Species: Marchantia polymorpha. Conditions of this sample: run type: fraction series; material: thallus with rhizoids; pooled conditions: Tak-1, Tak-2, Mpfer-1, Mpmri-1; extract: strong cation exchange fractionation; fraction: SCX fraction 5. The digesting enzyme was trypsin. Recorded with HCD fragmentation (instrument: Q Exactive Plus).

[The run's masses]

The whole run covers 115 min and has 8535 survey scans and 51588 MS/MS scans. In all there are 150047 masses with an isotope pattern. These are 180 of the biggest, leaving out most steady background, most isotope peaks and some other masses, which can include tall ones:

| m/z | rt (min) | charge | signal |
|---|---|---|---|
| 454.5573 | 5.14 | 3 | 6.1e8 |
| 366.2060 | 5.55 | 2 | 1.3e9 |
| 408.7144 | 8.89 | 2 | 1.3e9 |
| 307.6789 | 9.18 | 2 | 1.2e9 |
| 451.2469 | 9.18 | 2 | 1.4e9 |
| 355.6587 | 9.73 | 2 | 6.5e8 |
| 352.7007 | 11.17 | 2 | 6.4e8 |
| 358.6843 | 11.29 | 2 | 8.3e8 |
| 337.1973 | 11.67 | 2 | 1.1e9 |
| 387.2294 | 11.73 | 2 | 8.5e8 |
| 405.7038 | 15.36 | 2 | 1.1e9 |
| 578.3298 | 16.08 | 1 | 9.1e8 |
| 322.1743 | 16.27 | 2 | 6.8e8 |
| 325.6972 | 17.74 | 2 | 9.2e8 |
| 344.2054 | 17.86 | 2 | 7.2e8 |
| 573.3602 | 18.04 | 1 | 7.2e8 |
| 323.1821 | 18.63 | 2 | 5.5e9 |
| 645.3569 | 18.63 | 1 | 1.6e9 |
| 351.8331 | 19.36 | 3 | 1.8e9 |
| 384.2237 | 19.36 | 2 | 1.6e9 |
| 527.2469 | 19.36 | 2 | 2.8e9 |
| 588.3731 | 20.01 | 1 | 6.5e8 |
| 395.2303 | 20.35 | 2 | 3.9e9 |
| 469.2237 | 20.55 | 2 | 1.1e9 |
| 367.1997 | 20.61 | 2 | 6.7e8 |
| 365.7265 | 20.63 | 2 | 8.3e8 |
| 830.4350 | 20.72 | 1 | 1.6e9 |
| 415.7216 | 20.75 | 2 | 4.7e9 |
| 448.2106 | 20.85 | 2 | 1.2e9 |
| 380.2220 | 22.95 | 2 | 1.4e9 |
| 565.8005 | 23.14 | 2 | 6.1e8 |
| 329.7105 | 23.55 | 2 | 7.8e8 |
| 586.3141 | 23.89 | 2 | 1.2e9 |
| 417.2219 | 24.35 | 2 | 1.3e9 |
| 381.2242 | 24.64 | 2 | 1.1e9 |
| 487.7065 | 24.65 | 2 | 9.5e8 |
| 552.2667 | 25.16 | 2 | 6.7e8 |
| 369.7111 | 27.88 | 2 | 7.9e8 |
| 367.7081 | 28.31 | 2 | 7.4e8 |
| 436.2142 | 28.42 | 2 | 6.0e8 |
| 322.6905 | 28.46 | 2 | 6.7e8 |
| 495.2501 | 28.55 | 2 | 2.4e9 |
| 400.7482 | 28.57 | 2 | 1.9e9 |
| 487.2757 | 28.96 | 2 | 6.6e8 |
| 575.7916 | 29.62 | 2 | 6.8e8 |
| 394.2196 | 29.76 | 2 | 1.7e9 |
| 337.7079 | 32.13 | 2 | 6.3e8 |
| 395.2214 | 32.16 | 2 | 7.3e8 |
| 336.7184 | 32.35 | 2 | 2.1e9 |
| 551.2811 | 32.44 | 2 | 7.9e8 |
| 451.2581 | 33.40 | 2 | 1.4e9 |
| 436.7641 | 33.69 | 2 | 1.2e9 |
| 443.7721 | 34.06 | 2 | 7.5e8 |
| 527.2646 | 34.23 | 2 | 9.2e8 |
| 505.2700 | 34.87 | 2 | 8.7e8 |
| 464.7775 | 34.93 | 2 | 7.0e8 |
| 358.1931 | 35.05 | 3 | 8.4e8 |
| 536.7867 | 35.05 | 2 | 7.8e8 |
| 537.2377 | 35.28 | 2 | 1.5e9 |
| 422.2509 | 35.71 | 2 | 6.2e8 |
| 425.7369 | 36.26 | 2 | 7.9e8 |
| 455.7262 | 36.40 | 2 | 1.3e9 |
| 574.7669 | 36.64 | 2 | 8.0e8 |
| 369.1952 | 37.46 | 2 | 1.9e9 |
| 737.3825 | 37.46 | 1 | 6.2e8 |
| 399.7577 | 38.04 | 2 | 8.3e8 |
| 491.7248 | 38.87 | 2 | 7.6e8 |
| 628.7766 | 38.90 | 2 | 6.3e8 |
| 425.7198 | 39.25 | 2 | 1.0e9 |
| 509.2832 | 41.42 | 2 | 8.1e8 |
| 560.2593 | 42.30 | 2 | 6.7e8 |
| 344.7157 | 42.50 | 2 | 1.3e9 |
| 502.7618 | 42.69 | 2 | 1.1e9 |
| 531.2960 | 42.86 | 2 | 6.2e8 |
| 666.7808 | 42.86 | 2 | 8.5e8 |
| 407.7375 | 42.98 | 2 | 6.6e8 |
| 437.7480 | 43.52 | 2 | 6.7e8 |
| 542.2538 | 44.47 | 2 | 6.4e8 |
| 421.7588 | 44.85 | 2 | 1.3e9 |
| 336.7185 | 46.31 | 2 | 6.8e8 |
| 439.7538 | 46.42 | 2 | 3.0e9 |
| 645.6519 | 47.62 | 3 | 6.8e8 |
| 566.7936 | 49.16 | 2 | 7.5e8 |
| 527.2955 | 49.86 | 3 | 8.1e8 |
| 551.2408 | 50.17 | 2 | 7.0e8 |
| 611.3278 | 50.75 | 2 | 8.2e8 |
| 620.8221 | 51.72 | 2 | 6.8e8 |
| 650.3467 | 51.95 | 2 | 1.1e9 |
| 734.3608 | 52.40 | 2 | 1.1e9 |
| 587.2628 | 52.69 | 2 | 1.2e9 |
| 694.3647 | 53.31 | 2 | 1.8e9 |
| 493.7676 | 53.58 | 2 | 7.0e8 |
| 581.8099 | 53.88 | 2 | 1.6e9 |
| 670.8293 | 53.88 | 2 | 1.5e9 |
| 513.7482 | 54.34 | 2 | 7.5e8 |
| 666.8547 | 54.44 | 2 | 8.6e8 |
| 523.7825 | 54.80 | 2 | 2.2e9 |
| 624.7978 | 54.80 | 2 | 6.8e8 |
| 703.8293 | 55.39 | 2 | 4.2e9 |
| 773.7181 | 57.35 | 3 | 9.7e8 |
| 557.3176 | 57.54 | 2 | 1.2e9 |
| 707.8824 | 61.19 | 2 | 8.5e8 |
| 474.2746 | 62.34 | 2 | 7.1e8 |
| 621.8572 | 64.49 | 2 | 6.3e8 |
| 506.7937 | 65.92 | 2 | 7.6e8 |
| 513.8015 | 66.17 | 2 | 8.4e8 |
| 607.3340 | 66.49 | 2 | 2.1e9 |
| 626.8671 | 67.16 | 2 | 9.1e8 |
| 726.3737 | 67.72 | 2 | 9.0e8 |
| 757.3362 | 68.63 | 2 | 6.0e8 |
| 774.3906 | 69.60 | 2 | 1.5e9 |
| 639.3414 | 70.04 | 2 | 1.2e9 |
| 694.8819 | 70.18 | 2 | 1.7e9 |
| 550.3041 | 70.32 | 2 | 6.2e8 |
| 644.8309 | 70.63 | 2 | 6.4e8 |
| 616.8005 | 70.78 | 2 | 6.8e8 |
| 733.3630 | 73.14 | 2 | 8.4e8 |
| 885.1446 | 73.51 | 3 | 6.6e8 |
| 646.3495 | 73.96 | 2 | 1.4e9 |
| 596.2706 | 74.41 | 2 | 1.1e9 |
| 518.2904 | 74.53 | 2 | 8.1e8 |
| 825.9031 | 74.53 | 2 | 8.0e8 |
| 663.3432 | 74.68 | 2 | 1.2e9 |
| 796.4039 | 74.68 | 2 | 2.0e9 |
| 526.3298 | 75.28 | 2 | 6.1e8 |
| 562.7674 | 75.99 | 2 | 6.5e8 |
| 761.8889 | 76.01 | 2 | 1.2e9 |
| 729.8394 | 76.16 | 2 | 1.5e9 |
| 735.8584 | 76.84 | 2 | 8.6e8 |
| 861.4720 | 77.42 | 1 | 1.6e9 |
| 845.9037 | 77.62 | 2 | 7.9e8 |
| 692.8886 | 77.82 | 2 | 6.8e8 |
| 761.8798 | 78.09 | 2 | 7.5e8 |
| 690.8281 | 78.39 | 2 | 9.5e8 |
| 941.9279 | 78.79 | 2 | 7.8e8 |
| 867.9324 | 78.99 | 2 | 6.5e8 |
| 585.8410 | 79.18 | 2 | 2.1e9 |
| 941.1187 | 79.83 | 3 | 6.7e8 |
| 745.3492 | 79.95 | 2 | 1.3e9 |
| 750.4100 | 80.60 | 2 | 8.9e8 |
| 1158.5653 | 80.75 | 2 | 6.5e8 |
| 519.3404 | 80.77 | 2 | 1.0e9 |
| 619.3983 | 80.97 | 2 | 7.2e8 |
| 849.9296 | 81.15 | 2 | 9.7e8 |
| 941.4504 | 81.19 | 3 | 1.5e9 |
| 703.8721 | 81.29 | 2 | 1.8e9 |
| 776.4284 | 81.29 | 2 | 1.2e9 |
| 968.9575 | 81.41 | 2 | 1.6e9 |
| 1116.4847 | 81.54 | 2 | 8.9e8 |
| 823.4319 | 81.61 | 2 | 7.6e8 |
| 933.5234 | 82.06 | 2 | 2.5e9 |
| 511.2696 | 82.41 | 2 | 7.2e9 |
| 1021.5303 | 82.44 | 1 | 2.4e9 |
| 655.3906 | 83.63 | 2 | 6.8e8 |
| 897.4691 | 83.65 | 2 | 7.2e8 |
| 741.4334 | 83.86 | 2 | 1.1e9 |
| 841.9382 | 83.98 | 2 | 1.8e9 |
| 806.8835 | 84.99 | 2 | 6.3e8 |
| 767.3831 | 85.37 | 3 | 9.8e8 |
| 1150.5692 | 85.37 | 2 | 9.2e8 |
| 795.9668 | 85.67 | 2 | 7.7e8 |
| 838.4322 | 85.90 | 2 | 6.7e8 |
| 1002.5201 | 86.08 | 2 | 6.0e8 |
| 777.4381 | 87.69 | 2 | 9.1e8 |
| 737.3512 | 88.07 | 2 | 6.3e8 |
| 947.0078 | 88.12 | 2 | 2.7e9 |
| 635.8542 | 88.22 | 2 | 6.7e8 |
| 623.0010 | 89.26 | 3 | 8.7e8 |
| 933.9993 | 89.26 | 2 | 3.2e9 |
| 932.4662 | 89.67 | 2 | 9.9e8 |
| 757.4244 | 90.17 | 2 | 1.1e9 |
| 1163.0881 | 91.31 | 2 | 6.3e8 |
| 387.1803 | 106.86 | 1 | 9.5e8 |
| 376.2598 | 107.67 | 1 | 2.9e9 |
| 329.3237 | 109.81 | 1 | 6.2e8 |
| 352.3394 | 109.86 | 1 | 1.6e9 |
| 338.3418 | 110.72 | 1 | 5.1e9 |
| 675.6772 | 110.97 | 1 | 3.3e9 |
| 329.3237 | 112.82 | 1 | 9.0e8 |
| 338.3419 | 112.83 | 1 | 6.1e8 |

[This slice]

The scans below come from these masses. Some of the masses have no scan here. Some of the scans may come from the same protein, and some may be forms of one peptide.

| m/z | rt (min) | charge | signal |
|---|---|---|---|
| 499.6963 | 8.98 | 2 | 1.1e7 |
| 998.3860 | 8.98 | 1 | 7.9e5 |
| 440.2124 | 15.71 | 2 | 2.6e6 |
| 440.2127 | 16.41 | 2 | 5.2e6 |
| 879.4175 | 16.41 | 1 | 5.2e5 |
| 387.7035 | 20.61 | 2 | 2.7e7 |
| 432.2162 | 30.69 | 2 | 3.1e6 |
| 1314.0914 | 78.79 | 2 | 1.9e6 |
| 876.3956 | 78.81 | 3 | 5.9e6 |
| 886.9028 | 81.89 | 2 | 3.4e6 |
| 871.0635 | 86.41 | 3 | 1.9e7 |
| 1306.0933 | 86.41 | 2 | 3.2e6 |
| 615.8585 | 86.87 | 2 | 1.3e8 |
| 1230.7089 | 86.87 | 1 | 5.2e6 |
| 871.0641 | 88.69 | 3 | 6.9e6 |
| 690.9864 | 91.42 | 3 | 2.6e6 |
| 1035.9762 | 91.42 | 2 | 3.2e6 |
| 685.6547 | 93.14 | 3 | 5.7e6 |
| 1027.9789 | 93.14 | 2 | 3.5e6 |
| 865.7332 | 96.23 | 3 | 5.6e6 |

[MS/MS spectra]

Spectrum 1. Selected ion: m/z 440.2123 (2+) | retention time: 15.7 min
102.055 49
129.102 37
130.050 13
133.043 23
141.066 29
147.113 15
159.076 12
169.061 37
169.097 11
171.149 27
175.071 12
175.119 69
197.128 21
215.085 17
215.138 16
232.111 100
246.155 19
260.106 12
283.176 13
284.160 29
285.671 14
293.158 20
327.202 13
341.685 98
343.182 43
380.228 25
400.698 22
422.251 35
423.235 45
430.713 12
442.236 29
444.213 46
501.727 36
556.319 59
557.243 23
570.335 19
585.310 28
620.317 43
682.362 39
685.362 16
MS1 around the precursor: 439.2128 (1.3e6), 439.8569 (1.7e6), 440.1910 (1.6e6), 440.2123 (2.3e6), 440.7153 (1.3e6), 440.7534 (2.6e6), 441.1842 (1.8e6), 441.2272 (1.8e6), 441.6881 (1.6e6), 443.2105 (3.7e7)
Proposed peptides:
1. C(+57.02)VNM(+15.99)IAR, 0.98
Protein: Glutamate decarboxylase (Mp_3g23860, A0AAF6B451)
Peaks accounted for:
133.043	a1
175.119	y1
232.111	a2
246.155	y2
260.106	b2
556.319	y5-CH4SO
620.317	y5

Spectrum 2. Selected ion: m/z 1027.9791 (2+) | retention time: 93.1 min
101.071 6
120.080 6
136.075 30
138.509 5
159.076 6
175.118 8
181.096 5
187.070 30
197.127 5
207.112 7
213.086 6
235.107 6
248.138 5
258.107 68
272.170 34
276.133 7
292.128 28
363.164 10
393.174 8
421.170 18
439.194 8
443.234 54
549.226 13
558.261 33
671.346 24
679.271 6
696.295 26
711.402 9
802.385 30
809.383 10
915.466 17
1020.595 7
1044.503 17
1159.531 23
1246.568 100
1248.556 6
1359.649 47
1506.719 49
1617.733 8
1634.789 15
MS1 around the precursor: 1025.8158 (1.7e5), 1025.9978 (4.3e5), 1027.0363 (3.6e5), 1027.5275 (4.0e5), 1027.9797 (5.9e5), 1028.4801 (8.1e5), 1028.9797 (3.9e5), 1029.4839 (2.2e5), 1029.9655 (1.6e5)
Proposed peptides:
1. DAAYQFISDELMLDGNPR, 0.99
Protein: Glutamate decarboxylase (Mp_3g23860, A0AAF6B451)
Peaks accounted for:
101.071	imm. Q
120.080	imm. F
136.075	imm. Y
159.076	a2
175.118	y1
187.070	b2
207.112	internal AY-CO
235.107	internal AY
248.138	internal QF-CO
258.107	b3
272.170	y2
276.133	internal QF
292.128	internal YQ
363.164	internal AYQ
393.174	a4
421.170	b4
439.194	internal YQF
443.234	y4
549.226	b5
558.261	y5
671.346	y6
679.271	b6-NH3
696.295	b6
802.385	y7
809.383	b7
915.466	y8
1044.503	y9
1159.531	y10
1246.568	y11
1359.649	y12
1506.719	y13
1634.789	y14

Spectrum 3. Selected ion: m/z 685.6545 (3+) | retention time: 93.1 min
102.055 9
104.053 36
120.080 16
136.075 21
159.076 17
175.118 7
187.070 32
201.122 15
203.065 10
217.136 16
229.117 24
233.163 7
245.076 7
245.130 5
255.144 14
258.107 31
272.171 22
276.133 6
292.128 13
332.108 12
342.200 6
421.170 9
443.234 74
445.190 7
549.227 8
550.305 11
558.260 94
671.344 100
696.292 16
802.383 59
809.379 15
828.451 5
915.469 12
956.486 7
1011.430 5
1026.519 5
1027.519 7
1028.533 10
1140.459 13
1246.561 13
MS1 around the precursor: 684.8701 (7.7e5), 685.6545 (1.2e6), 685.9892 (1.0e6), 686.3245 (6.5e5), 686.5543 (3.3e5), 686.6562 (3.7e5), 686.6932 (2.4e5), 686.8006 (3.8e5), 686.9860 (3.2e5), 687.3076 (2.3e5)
The same neutral mass as scan 2, in a different charge state and at about the same time. Recurring here: scan 2's y1, y2, y4, y5, y6, y7, y8 and y11.
Proposed peptides:
1. DAAYQFISDELMLDGNPR, 0.99
Protein: Glutamate decarboxylase (Mp_3g23860, A0AAF6B451)
Peaks accounted for:
102.055	imm. E
104.053	imm. M
120.080	imm. F
136.075	imm. Y
159.076	a2
175.118	y1
187.070	b2
201.122	internal IS
203.065	internal SD
217.136	internal LM-CO
229.117	internal LD
245.076	internal DE
245.130	internal LM
255.144	y2-NH3
258.107	b3
272.171	y2
276.133	internal QF
292.128	internal YQ
332.108	internal SDE
421.170	b4
443.234	y4
445.190	internal ISDE
549.227	b5
558.260	y5
671.344	y6
696.292	b6
802.383	y7
809.379	b7
915.469	y8
1011.430	b9
1246.561	y11

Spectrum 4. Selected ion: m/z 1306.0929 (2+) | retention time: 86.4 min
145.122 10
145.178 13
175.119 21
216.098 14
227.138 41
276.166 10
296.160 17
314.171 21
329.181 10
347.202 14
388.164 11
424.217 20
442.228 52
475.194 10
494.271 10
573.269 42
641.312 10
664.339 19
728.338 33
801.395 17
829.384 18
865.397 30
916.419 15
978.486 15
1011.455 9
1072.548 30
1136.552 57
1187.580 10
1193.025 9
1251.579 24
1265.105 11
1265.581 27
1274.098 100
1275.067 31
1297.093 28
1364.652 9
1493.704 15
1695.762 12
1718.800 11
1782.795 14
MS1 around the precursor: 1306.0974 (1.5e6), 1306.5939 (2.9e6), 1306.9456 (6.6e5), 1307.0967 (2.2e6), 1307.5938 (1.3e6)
Proposed peptides:
1. (+42.01)-ALSQMQQSSDEIDGTLHSM(+15.99)FATR, 0.99
Protein: Glutamate decarboxylase (Mp_3g23860, A0AAF6B451)
Peaks accounted for:
175.119	y1
216.098	internal SQ
227.138	b2
276.166	y2
296.160	b3-H2O
314.171	b3
329.181	internal LSQ
347.202	y3
388.164	internal QMQ
424.217	b4-H2O
442.228	b4
475.194	internal SQMQ
494.271	y4
573.269	b5
641.312	y5
664.339	y6-CH4SO
728.338	y6
801.395	a7
829.384	b7
865.397	y7
916.419	b8
978.486	y8
1072.548	y10-CH4SO
1136.552	y10
1187.580	y11-CH4SO
1193.025	y21++
1251.579	y11
1274.098	precursor-CH4SO++
1297.093	precursor-H2O++
1364.652	y12
1493.704	y13
1695.762	y15
1718.800	y16-CH4SO
1782.795	y16

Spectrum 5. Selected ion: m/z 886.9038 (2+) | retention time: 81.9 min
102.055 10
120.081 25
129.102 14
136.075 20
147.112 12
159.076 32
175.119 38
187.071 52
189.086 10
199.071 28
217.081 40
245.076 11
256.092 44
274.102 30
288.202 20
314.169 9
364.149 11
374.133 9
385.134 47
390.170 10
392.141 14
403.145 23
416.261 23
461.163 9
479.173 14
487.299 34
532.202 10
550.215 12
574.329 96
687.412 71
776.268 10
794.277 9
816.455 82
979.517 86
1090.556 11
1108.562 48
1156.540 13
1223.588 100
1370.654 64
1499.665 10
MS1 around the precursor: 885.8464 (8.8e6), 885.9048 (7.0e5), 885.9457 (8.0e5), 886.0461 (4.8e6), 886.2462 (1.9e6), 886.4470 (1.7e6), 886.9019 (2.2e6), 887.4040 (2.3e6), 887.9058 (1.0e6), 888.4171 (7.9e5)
Proposed peptides:
1. DASEFDEYELSAQLR, 0.99
Protein: Glutamate decarboxylase (Mp_3g23860, A0AAF6B451)
Peaks accounted for:
102.055	imm. E
120.081	imm. F
136.075	imm. Y
159.076	a2
175.119	y1
187.071	b2
189.086	internal SE-CO
199.071	internal SE-H2O
217.081	internal SE
245.076	internal DE
256.092	b3-H2O
274.102	b3
288.202	y2
364.149	internal SEF
374.133	internal EFD-H2O
385.134	b4-H2O
392.141	internal EFD
403.145	b4
416.261	y3
479.173	internal SEFD
487.299	y4
532.202	b5-H2O
550.215	b5
574.329	y5
687.412	y6
776.268	b7-H2O
794.277	b7
816.455	y7
979.517	y8
1090.556	y9-H2O
1108.562	y9
1223.588	y10
1370.654	y11

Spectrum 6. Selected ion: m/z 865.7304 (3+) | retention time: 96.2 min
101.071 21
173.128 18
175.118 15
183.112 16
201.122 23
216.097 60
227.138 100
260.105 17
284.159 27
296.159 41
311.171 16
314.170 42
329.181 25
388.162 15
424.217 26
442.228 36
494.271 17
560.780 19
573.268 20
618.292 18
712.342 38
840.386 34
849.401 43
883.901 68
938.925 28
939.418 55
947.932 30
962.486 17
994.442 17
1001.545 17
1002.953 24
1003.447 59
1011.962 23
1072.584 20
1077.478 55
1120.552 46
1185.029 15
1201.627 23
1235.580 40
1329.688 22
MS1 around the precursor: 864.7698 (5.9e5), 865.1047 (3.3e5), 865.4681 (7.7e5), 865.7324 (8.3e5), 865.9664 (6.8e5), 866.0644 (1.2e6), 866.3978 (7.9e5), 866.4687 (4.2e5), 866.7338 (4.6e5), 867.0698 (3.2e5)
Against scan 4, the neutral mass is about 16.00 Da lighter. Shared peaks include scan 4's b2, b3, b4, b5, y1 and y4. Moved by the same mass: scan 4's y6 to 712.342, y7 to 849.401, y8 to 962.486, y10 to 1120.552, y11 to 1235.580.
Proposed peptides:
1. (+42.01)-ALSQMQQSSDEIDGTLHSMFATR, 0.99
Protein: Glutamate decarboxylase (Mp_3g23860, A0AAF6B451)
Peaks accounted for:
101.071	imm. Q
173.128	internal LS-CO
175.118	y1
183.112	internal LS-H2O
201.122	internal LS
216.097	internal SQ
227.138	b2
260.105	internal QM
296.159	b3-H2O
311.171	internal LSQ-H2O
314.170	b3
329.181	internal LSQ
388.162	internal QMQ
424.217	b4-H2O
442.228	b4
494.271	y4
560.780	y10++
573.268	b5
618.292	y11++
712.342	y6
840.386	y15++
849.401	y7
883.901	y16++
938.925	y17-H2O++
939.418	y17-NH3++
947.932	y17++
962.486	y8
1002.953	y18-H2O++
1003.447	b9
1011.962	y18++
1077.478	y19++
1120.552	y10
1185.029	y21++
1235.580	y11

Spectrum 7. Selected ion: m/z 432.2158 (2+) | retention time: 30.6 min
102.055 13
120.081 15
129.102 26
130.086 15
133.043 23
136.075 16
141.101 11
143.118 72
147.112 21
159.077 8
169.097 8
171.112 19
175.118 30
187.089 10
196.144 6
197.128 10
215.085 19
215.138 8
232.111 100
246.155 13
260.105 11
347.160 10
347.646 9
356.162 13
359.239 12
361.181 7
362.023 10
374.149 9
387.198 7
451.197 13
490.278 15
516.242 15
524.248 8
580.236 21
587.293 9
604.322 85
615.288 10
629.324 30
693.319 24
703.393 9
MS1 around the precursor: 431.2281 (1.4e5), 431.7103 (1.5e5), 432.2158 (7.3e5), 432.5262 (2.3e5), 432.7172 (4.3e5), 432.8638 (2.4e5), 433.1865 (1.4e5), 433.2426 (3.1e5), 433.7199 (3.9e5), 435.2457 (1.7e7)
Against scan 1, the neutral mass is about 15.99 Da lighter. The peaks in common include scan 1's b2, y1 and y2. Moved by the same mass: scan 1's y5 to 604.322.
Proposed peptides:
1. C(+57.02)VNMIAR, 0.99
Protein: Glutamate decarboxylase (Mp_3g23860, A0AAF6B451)
Peaks accounted for:
133.043	a1
175.118	y1
232.111	a2
246.155	y2
260.105	b2
359.239	y3
374.149	b3
490.278	y4
587.293	y5-NH3
604.322	y5
703.393	y6

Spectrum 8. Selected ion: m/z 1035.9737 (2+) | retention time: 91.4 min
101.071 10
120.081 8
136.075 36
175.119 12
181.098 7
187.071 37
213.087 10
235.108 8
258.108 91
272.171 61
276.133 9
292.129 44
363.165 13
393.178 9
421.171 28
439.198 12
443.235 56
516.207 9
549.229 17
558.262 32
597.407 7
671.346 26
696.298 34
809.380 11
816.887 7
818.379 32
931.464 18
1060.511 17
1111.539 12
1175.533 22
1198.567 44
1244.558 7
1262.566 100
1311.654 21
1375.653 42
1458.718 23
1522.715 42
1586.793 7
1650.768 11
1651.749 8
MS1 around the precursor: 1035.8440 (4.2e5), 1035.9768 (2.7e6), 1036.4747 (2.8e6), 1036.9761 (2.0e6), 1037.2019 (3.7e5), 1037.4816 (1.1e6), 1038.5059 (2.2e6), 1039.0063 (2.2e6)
Relative to scan 2, this peptide measures about 15.99 Da heavier. The peaks in common include that scan's b5, b6, b7, y1, y2, y4, y5 and y6. Shifted by that mass: scan 2's y7 to 818.379, y8 to 931.464, y9 to 1060.511, y10 to 1175.533, y11 to 1262.566.
Proposed peptides:
1. DAAYQFISDELM(+15.99)LDGNPR, 0.99
Protein: Glutamate decarboxylase (Mp_3g23860, A0AAF6B451)
Peaks accounted for:
101.071	imm. Q
120.081	imm. F
136.075	imm. Y
175.119	y1
187.071	b2
235.108	internal AY
258.108	b3
272.171	y2
276.133	internal QF
292.129	internal YQ
363.165	internal AYQ
393.178	a4
421.171	b4
439.198	internal YQF
443.235	y4
549.229	b5
558.262	y5
671.346	y6
696.298	b6
809.380	b7
816.887	y14-H2O++
818.379	y7
931.464	y8
1060.511	y9
1111.539	y10-CH4SO
1175.533	y10
1198.567	y11-CH4SO
1244.558	y11-H2O
1262.566	y11
1311.654	y12-CH4SO
1375.653	y12
1458.718	y13-CH4SO
1522.715	y13
1650.768	y14

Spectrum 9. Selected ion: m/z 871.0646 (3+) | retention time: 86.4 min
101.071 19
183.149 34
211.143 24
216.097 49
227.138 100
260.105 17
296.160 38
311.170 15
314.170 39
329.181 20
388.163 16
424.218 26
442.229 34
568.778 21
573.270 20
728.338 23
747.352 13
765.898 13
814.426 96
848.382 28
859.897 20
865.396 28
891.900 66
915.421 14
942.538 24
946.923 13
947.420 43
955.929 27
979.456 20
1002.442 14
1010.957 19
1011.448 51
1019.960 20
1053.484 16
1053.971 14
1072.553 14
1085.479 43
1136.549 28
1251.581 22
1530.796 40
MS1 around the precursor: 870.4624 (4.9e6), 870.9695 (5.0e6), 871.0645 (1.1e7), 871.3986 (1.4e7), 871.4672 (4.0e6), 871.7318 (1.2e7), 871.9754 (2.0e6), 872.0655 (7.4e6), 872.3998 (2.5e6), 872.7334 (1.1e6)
The same neutral mass as scan 4, in a different charge state and at about the same time. The peaks in common include scan 4's b2, b3, b4, b5, y6, y7, y10 and y11.
Proposed peptides:
1. (+42.01)-ALSQMQQSSDEIDGTLHSM(+15.99)FATR, 0.99
Protein: Glutamate decarboxylase (Mp_3g23860, A0AAF6B451)
Peaks accounted for:
101.071	imm. Q
216.097	internal SQ
227.138	b2
260.105	internal QM
296.160	b3-H2O
311.170	internal LSQ-H2O
314.170	b3
329.181	internal LSQ
388.163	internal QMQ
424.218	b4-H2O
442.229	b4
568.778	y10++
573.270	b5
728.338	y6
747.352	y13++
848.382	y15++
859.897	y16-CH4SO++
865.396	y7
891.900	y16++
946.923	y17-H2O++
947.420	y17-NH3++
955.929	y17++
1010.957	y18-H2O++
1011.448	y18-NH3++
1019.960	y18++
1053.484	y19-CH4SO++
1072.553	y10-CH4SO
1085.479	y19++
1136.549	y10
1251.581	y11

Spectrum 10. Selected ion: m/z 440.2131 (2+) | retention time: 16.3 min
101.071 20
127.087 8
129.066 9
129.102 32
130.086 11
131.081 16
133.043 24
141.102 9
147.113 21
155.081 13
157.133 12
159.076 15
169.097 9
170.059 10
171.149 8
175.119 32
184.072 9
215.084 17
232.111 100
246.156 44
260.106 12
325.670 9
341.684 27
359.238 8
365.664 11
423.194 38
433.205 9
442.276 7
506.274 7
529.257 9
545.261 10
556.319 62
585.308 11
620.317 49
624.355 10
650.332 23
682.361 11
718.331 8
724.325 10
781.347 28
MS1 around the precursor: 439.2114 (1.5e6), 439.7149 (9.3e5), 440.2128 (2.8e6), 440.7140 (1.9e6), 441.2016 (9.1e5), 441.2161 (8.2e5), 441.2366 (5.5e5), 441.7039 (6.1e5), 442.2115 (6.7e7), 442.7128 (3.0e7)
Same precursor as scan 1. The peaks in common include scan 1's b2, y1, y2 and y5.
Proposed peptides:
1. C(+57.02)VNM(+15.99)IAR, 0.99
Protein: Glutamate decarboxylase (Mp_3g23860, A0AAF6B451)
Peaks accounted for:
133.043	a1
175.119	y1
232.111	a2
246.156	y2
260.106	b2
359.238	y3
442.276	y4-CH4SO
506.274	y4
556.319	y5-CH4SO
620.317	y5

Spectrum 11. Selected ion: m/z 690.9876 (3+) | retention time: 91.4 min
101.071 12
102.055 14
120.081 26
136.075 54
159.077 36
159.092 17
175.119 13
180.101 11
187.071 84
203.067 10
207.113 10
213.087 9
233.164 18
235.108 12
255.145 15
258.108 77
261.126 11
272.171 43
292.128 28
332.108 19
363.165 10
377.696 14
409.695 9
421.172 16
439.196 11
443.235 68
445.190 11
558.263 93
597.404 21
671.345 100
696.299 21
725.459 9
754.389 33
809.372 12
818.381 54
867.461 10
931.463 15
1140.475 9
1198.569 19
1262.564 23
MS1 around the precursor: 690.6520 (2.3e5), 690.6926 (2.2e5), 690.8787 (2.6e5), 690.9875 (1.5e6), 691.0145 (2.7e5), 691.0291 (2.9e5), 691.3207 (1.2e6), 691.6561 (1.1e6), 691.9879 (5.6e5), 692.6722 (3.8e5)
Same neutral mass as scan 8, at another charge and at about the same time. Recurring here: that scan's y1, y2, y4, y5, y6, y7, y8 and y11.
Proposed peptides:
1. DAAYQFISDELM(+15.99)LDGNPR, 0.99
Protein: Glutamate decarboxylase (Mp_3g23860, A0AAF6B451)
Peaks accounted for:
101.071	imm. Q
102.055	imm. E
120.081	imm. F
136.075	imm. Y
159.077	a2
175.119	y1
187.071	b2
203.067	internal SD
207.113	internal AY-CO
235.108	internal AY
255.145	y2-NH3
258.108	b3
261.126	internal LM(+15.99)
272.171	y2
292.128	internal YQ
332.108	internal SDE
363.165	internal AYQ
377.696	y7-CH4SO++
409.695	y7++
421.172	b4
439.196	internal YQF
443.235	y4
445.190	internal ISDE
558.263	y5
671.345	y6
696.299	b6
818.381	y7
867.461	y8-CH4SO
931.463	y8
1140.475	b10
1198.569	y11-CH4SO
1262.564	y11

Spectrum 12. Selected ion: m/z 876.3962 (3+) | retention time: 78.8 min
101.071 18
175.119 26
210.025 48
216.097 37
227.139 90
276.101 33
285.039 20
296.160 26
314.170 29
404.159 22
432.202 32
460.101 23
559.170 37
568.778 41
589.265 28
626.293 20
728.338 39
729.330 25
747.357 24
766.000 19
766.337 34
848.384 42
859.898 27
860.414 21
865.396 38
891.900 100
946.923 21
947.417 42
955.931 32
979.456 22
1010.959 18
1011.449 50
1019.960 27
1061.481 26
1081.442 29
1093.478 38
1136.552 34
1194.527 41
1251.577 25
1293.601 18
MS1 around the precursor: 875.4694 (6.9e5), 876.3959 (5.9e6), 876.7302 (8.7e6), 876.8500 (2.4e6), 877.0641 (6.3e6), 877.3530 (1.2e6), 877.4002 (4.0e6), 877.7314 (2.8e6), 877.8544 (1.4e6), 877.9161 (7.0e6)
Against scan 9, this peptide measures about 15.99 Da heavier. Recurring here: scan 9's y10, y10++, y11, y13++, y15++, y16++, y17++ and y18++. Shifted by that mass, divided by the ion's charge: scan 9's b5 to 589.265, y19++ to 1093.478.
Proposed peptides:
1. (+42.01)-ALSQM(+15.99)QQSSDEIDGTLHSM(+15.99)FATR, 0.99
Protein: Glutamate decarboxylase (Mp_3g23860, A0AAF6B451)
Peaks accounted for:
101.071	imm. Q
175.119	y1
216.097	internal SQ
227.139	b2
276.101	internal QM(+15.99)
296.160	b3-H2O
314.170	b3
404.159	internal QM(+15.99)Q
568.778	y10++
589.265	b5
626.293	y11++
728.338	y6
747.357	y13++
848.384	y15++
859.898	y16-CH4SO++
865.396	y7
891.900	y16++
946.923	y17-H2O++
947.417	y17-NH3++
955.931	y17++
1010.959	y18-H2O++
1011.449	y18-NH3++
1019.960	y18++
1061.481	y19-CH4SO++
1093.478	y19++
1136.552	y10
1251.577	y11

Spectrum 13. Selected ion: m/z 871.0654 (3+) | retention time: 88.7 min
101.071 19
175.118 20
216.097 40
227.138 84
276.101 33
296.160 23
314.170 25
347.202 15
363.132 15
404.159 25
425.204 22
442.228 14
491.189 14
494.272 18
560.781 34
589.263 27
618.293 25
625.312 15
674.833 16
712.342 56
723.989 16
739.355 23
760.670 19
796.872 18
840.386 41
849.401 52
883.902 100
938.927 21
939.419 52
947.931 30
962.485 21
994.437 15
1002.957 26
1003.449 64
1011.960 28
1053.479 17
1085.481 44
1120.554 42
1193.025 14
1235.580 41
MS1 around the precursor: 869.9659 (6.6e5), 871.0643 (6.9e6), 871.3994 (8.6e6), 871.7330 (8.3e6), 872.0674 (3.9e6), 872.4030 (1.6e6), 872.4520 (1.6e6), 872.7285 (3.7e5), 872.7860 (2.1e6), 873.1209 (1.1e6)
The same precursor as scan 9, but 2 min later. A modification may sit on another residue here, which would move the fragments between the two sites. The peaks in common include scan 9's b2, b3, b4 and y19++.
Proposed peptides:
1. (+42.01)-ALSQM(+15.99)QQSSDEIDGTLHSMFATR, 0.99
Protein: Glutamate decarboxylase (Mp_3g23860, A0AAF6B451)
Peaks accounted for:
101.071	imm. Q
175.118	y1
216.097	internal SQ
227.138	b2
276.101	internal QM(+15.99)
296.160	b3-H2O
314.170	b3
347.202	y3
363.132	internal SQM(+15.99)
404.159	internal QM(+15.99)Q
425.204	y7++
442.228	b4
491.189	internal SQM(+15.99)Q
494.272	y4
560.781	y10++
589.263	b5
618.293	y11++
625.312	y5
674.833	y12++
712.342	y6
739.355	y13++
796.872	y14++
840.386	y15++
849.401	y7
883.902	y16++
938.927	y17-H2O++
939.419	y17-NH3++
947.931	y17++
962.485	y8
1002.957	y18-H2O++
1003.449	y18-NH3++
1011.960	y18++
1053.479	y19-CH4SO++
1085.481	y19++
1120.554	y10
1193.025	y21++
1235.580	y11

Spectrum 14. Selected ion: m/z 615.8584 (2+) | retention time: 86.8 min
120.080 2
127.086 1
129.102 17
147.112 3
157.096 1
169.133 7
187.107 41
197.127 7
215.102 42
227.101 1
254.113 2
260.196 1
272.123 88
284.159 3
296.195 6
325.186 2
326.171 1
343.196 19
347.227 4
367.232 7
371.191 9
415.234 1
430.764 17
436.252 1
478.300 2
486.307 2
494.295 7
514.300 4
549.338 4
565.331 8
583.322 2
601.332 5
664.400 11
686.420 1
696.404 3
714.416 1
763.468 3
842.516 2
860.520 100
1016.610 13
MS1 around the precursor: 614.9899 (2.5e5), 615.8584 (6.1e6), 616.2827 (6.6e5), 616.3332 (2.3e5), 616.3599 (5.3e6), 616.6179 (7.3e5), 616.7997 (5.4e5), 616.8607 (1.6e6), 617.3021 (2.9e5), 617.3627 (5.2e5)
Proposed peptides:
1. DVGVPVVAFSLK, 0.99
Protein: Glutamate decarboxylase (Mp_3g23860, A0AAF6B451)
Peaks accounted for:
120.080	imm. F
129.102	y1-H2O
147.112	y1
157.096	internal VG
169.133	internal VP-CO
187.107	a2
197.127	internal VP
215.102	b2
254.113	b3-H2O
260.196	y2
272.123	b3
296.195	internal VPV
343.196	a4
347.227	y3
367.232	internal PVVA
371.191	b4
430.764	y8++
494.295	y4
514.300	internal PVVAF
549.338	y11-H2O++
565.331	y5
601.332	internal PVVAFS
664.400	y6
763.468	y7
842.516	y8-H2O
860.520	y8
1016.610	y10

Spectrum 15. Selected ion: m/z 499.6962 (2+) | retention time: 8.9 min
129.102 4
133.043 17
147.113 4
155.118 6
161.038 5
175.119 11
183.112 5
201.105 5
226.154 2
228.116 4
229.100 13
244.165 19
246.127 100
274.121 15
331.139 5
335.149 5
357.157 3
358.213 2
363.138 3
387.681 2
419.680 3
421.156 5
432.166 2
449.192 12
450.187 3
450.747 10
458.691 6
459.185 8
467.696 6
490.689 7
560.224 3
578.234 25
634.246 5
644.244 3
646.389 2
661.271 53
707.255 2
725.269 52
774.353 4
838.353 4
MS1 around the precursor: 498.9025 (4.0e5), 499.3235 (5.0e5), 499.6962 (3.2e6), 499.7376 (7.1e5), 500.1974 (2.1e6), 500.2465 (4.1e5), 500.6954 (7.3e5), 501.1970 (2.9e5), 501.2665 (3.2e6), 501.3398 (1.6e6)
Proposed peptides:
1. C(+57.02)IM(+15.99)ENC(+57.02)R, 0.99
Protein: Glutamate decarboxylase (Mp_3g23860, A0AAF6B451)
Peaks accounted for:
133.043	a1
175.119	y1
246.127	a2
274.121	b2
331.139	y5-CH4SO++
335.149	y2
357.157	b3-CH4SO
363.138	y5++
387.681	y6-CH4SO++
419.680	y6++
421.156	b3
432.166	y3-NH3
449.192	y3
467.696	precursor-CH4SO++
490.689	precursor-H2O++
560.224	y4-H2O
578.234	y4
661.271	y5-CH4SO
707.255	y5-H2O
725.269	y5
774.353	y6-CH4SO
838.353	y6

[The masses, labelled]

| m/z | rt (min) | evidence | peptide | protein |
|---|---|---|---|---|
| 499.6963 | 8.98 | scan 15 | C(+57.02)IM(+15.99)ENC(+57.02)R | Glutamate decarboxylase (A0AAF6B451) |
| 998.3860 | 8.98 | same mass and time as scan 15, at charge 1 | C(+57.02)IM(+15.99)ENC(+57.02)R | Glutamate decarboxylase (A0AAF6B451) |
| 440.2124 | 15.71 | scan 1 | C(+57.02)VNM(+15.99)IAR | Glutamate decarboxylase (A0AAF6B451) |
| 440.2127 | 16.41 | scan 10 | C(+57.02)VNM(+15.99)IAR | Glutamate decarboxylase (A0AAF6B451) |
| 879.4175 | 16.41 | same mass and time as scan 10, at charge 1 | C(+57.02)VNM(+15.99)IAR | Glutamate decarboxylase (A0AAF6B451) |
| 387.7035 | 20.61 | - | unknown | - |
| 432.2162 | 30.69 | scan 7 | C(+57.02)VNMIAR | Glutamate decarboxylase (A0AAF6B451) |
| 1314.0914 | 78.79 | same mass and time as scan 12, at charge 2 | (+42.01)-ALSQM(+15.99)QQSSDEIDGTLHSM(+15.99)FATR | Glutamate decarboxylase (A0AAF6B451) |
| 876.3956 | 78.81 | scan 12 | (+42.01)-ALSQM(+15.99)QQSSDEIDGTLHSM(+15.99)FATR | Glutamate decarboxylase (A0AAF6B451) |
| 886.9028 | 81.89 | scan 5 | DASEFDEYELSAQLR | Glutamate decarboxylase (A0AAF6B451) |
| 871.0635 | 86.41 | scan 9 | (+42.01)-ALSQMQQSSDEIDGTLHSM(+15.99)FATR | Glutamate decarboxylase (A0AAF6B451) |
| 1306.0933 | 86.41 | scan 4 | (+42.01)-ALSQMQQSSDEIDGTLHSM(+15.99)FATR | Glutamate decarboxylase (A0AAF6B451) |
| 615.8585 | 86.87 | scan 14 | DVGVPVVAFSLK | Glutamate decarboxylase (A0AAF6B451) |
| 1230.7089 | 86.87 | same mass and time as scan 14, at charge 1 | DVGVPVVAFSLK | Glutamate decarboxylase (A0AAF6B451) |
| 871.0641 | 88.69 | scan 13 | (+42.01)-ALSQM(+15.99)QQSSDEIDGTLHSMFATR | Glutamate decarboxylase (A0AAF6B451) |
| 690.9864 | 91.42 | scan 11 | DAAYQFISDELM(+15.99)LDGNPR | Glutamate decarboxylase (A0AAF6B451) |
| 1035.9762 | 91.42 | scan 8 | DAAYQFISDELM(+15.99)LDGNPR | Glutamate decarboxylase (A0AAF6B451) |
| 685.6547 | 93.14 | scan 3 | DAAYQFISDELMLDGNPR | Glutamate decarboxylase (A0AAF6B451) |
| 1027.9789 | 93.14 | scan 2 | DAAYQFISDELMLDGNPR | Glutamate decarboxylase (A0AAF6B451) |
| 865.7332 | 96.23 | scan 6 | (+42.01)-ALSQMQQSSDEIDGTLHSMFATR | Glutamate decarboxylase (A0AAF6B451) |

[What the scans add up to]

- Scans 1, 2, 3, 4, 5, 6, 7, 8, 9, 10, 11, 12, 13, 14 and 15: 6 peptides of Glutamate decarboxylase (Mp_3g23860, A0AAF6B451). These scans cover residues 2-24, 43-60, 103-109, 345-351 and 373-399 of its 534 residues.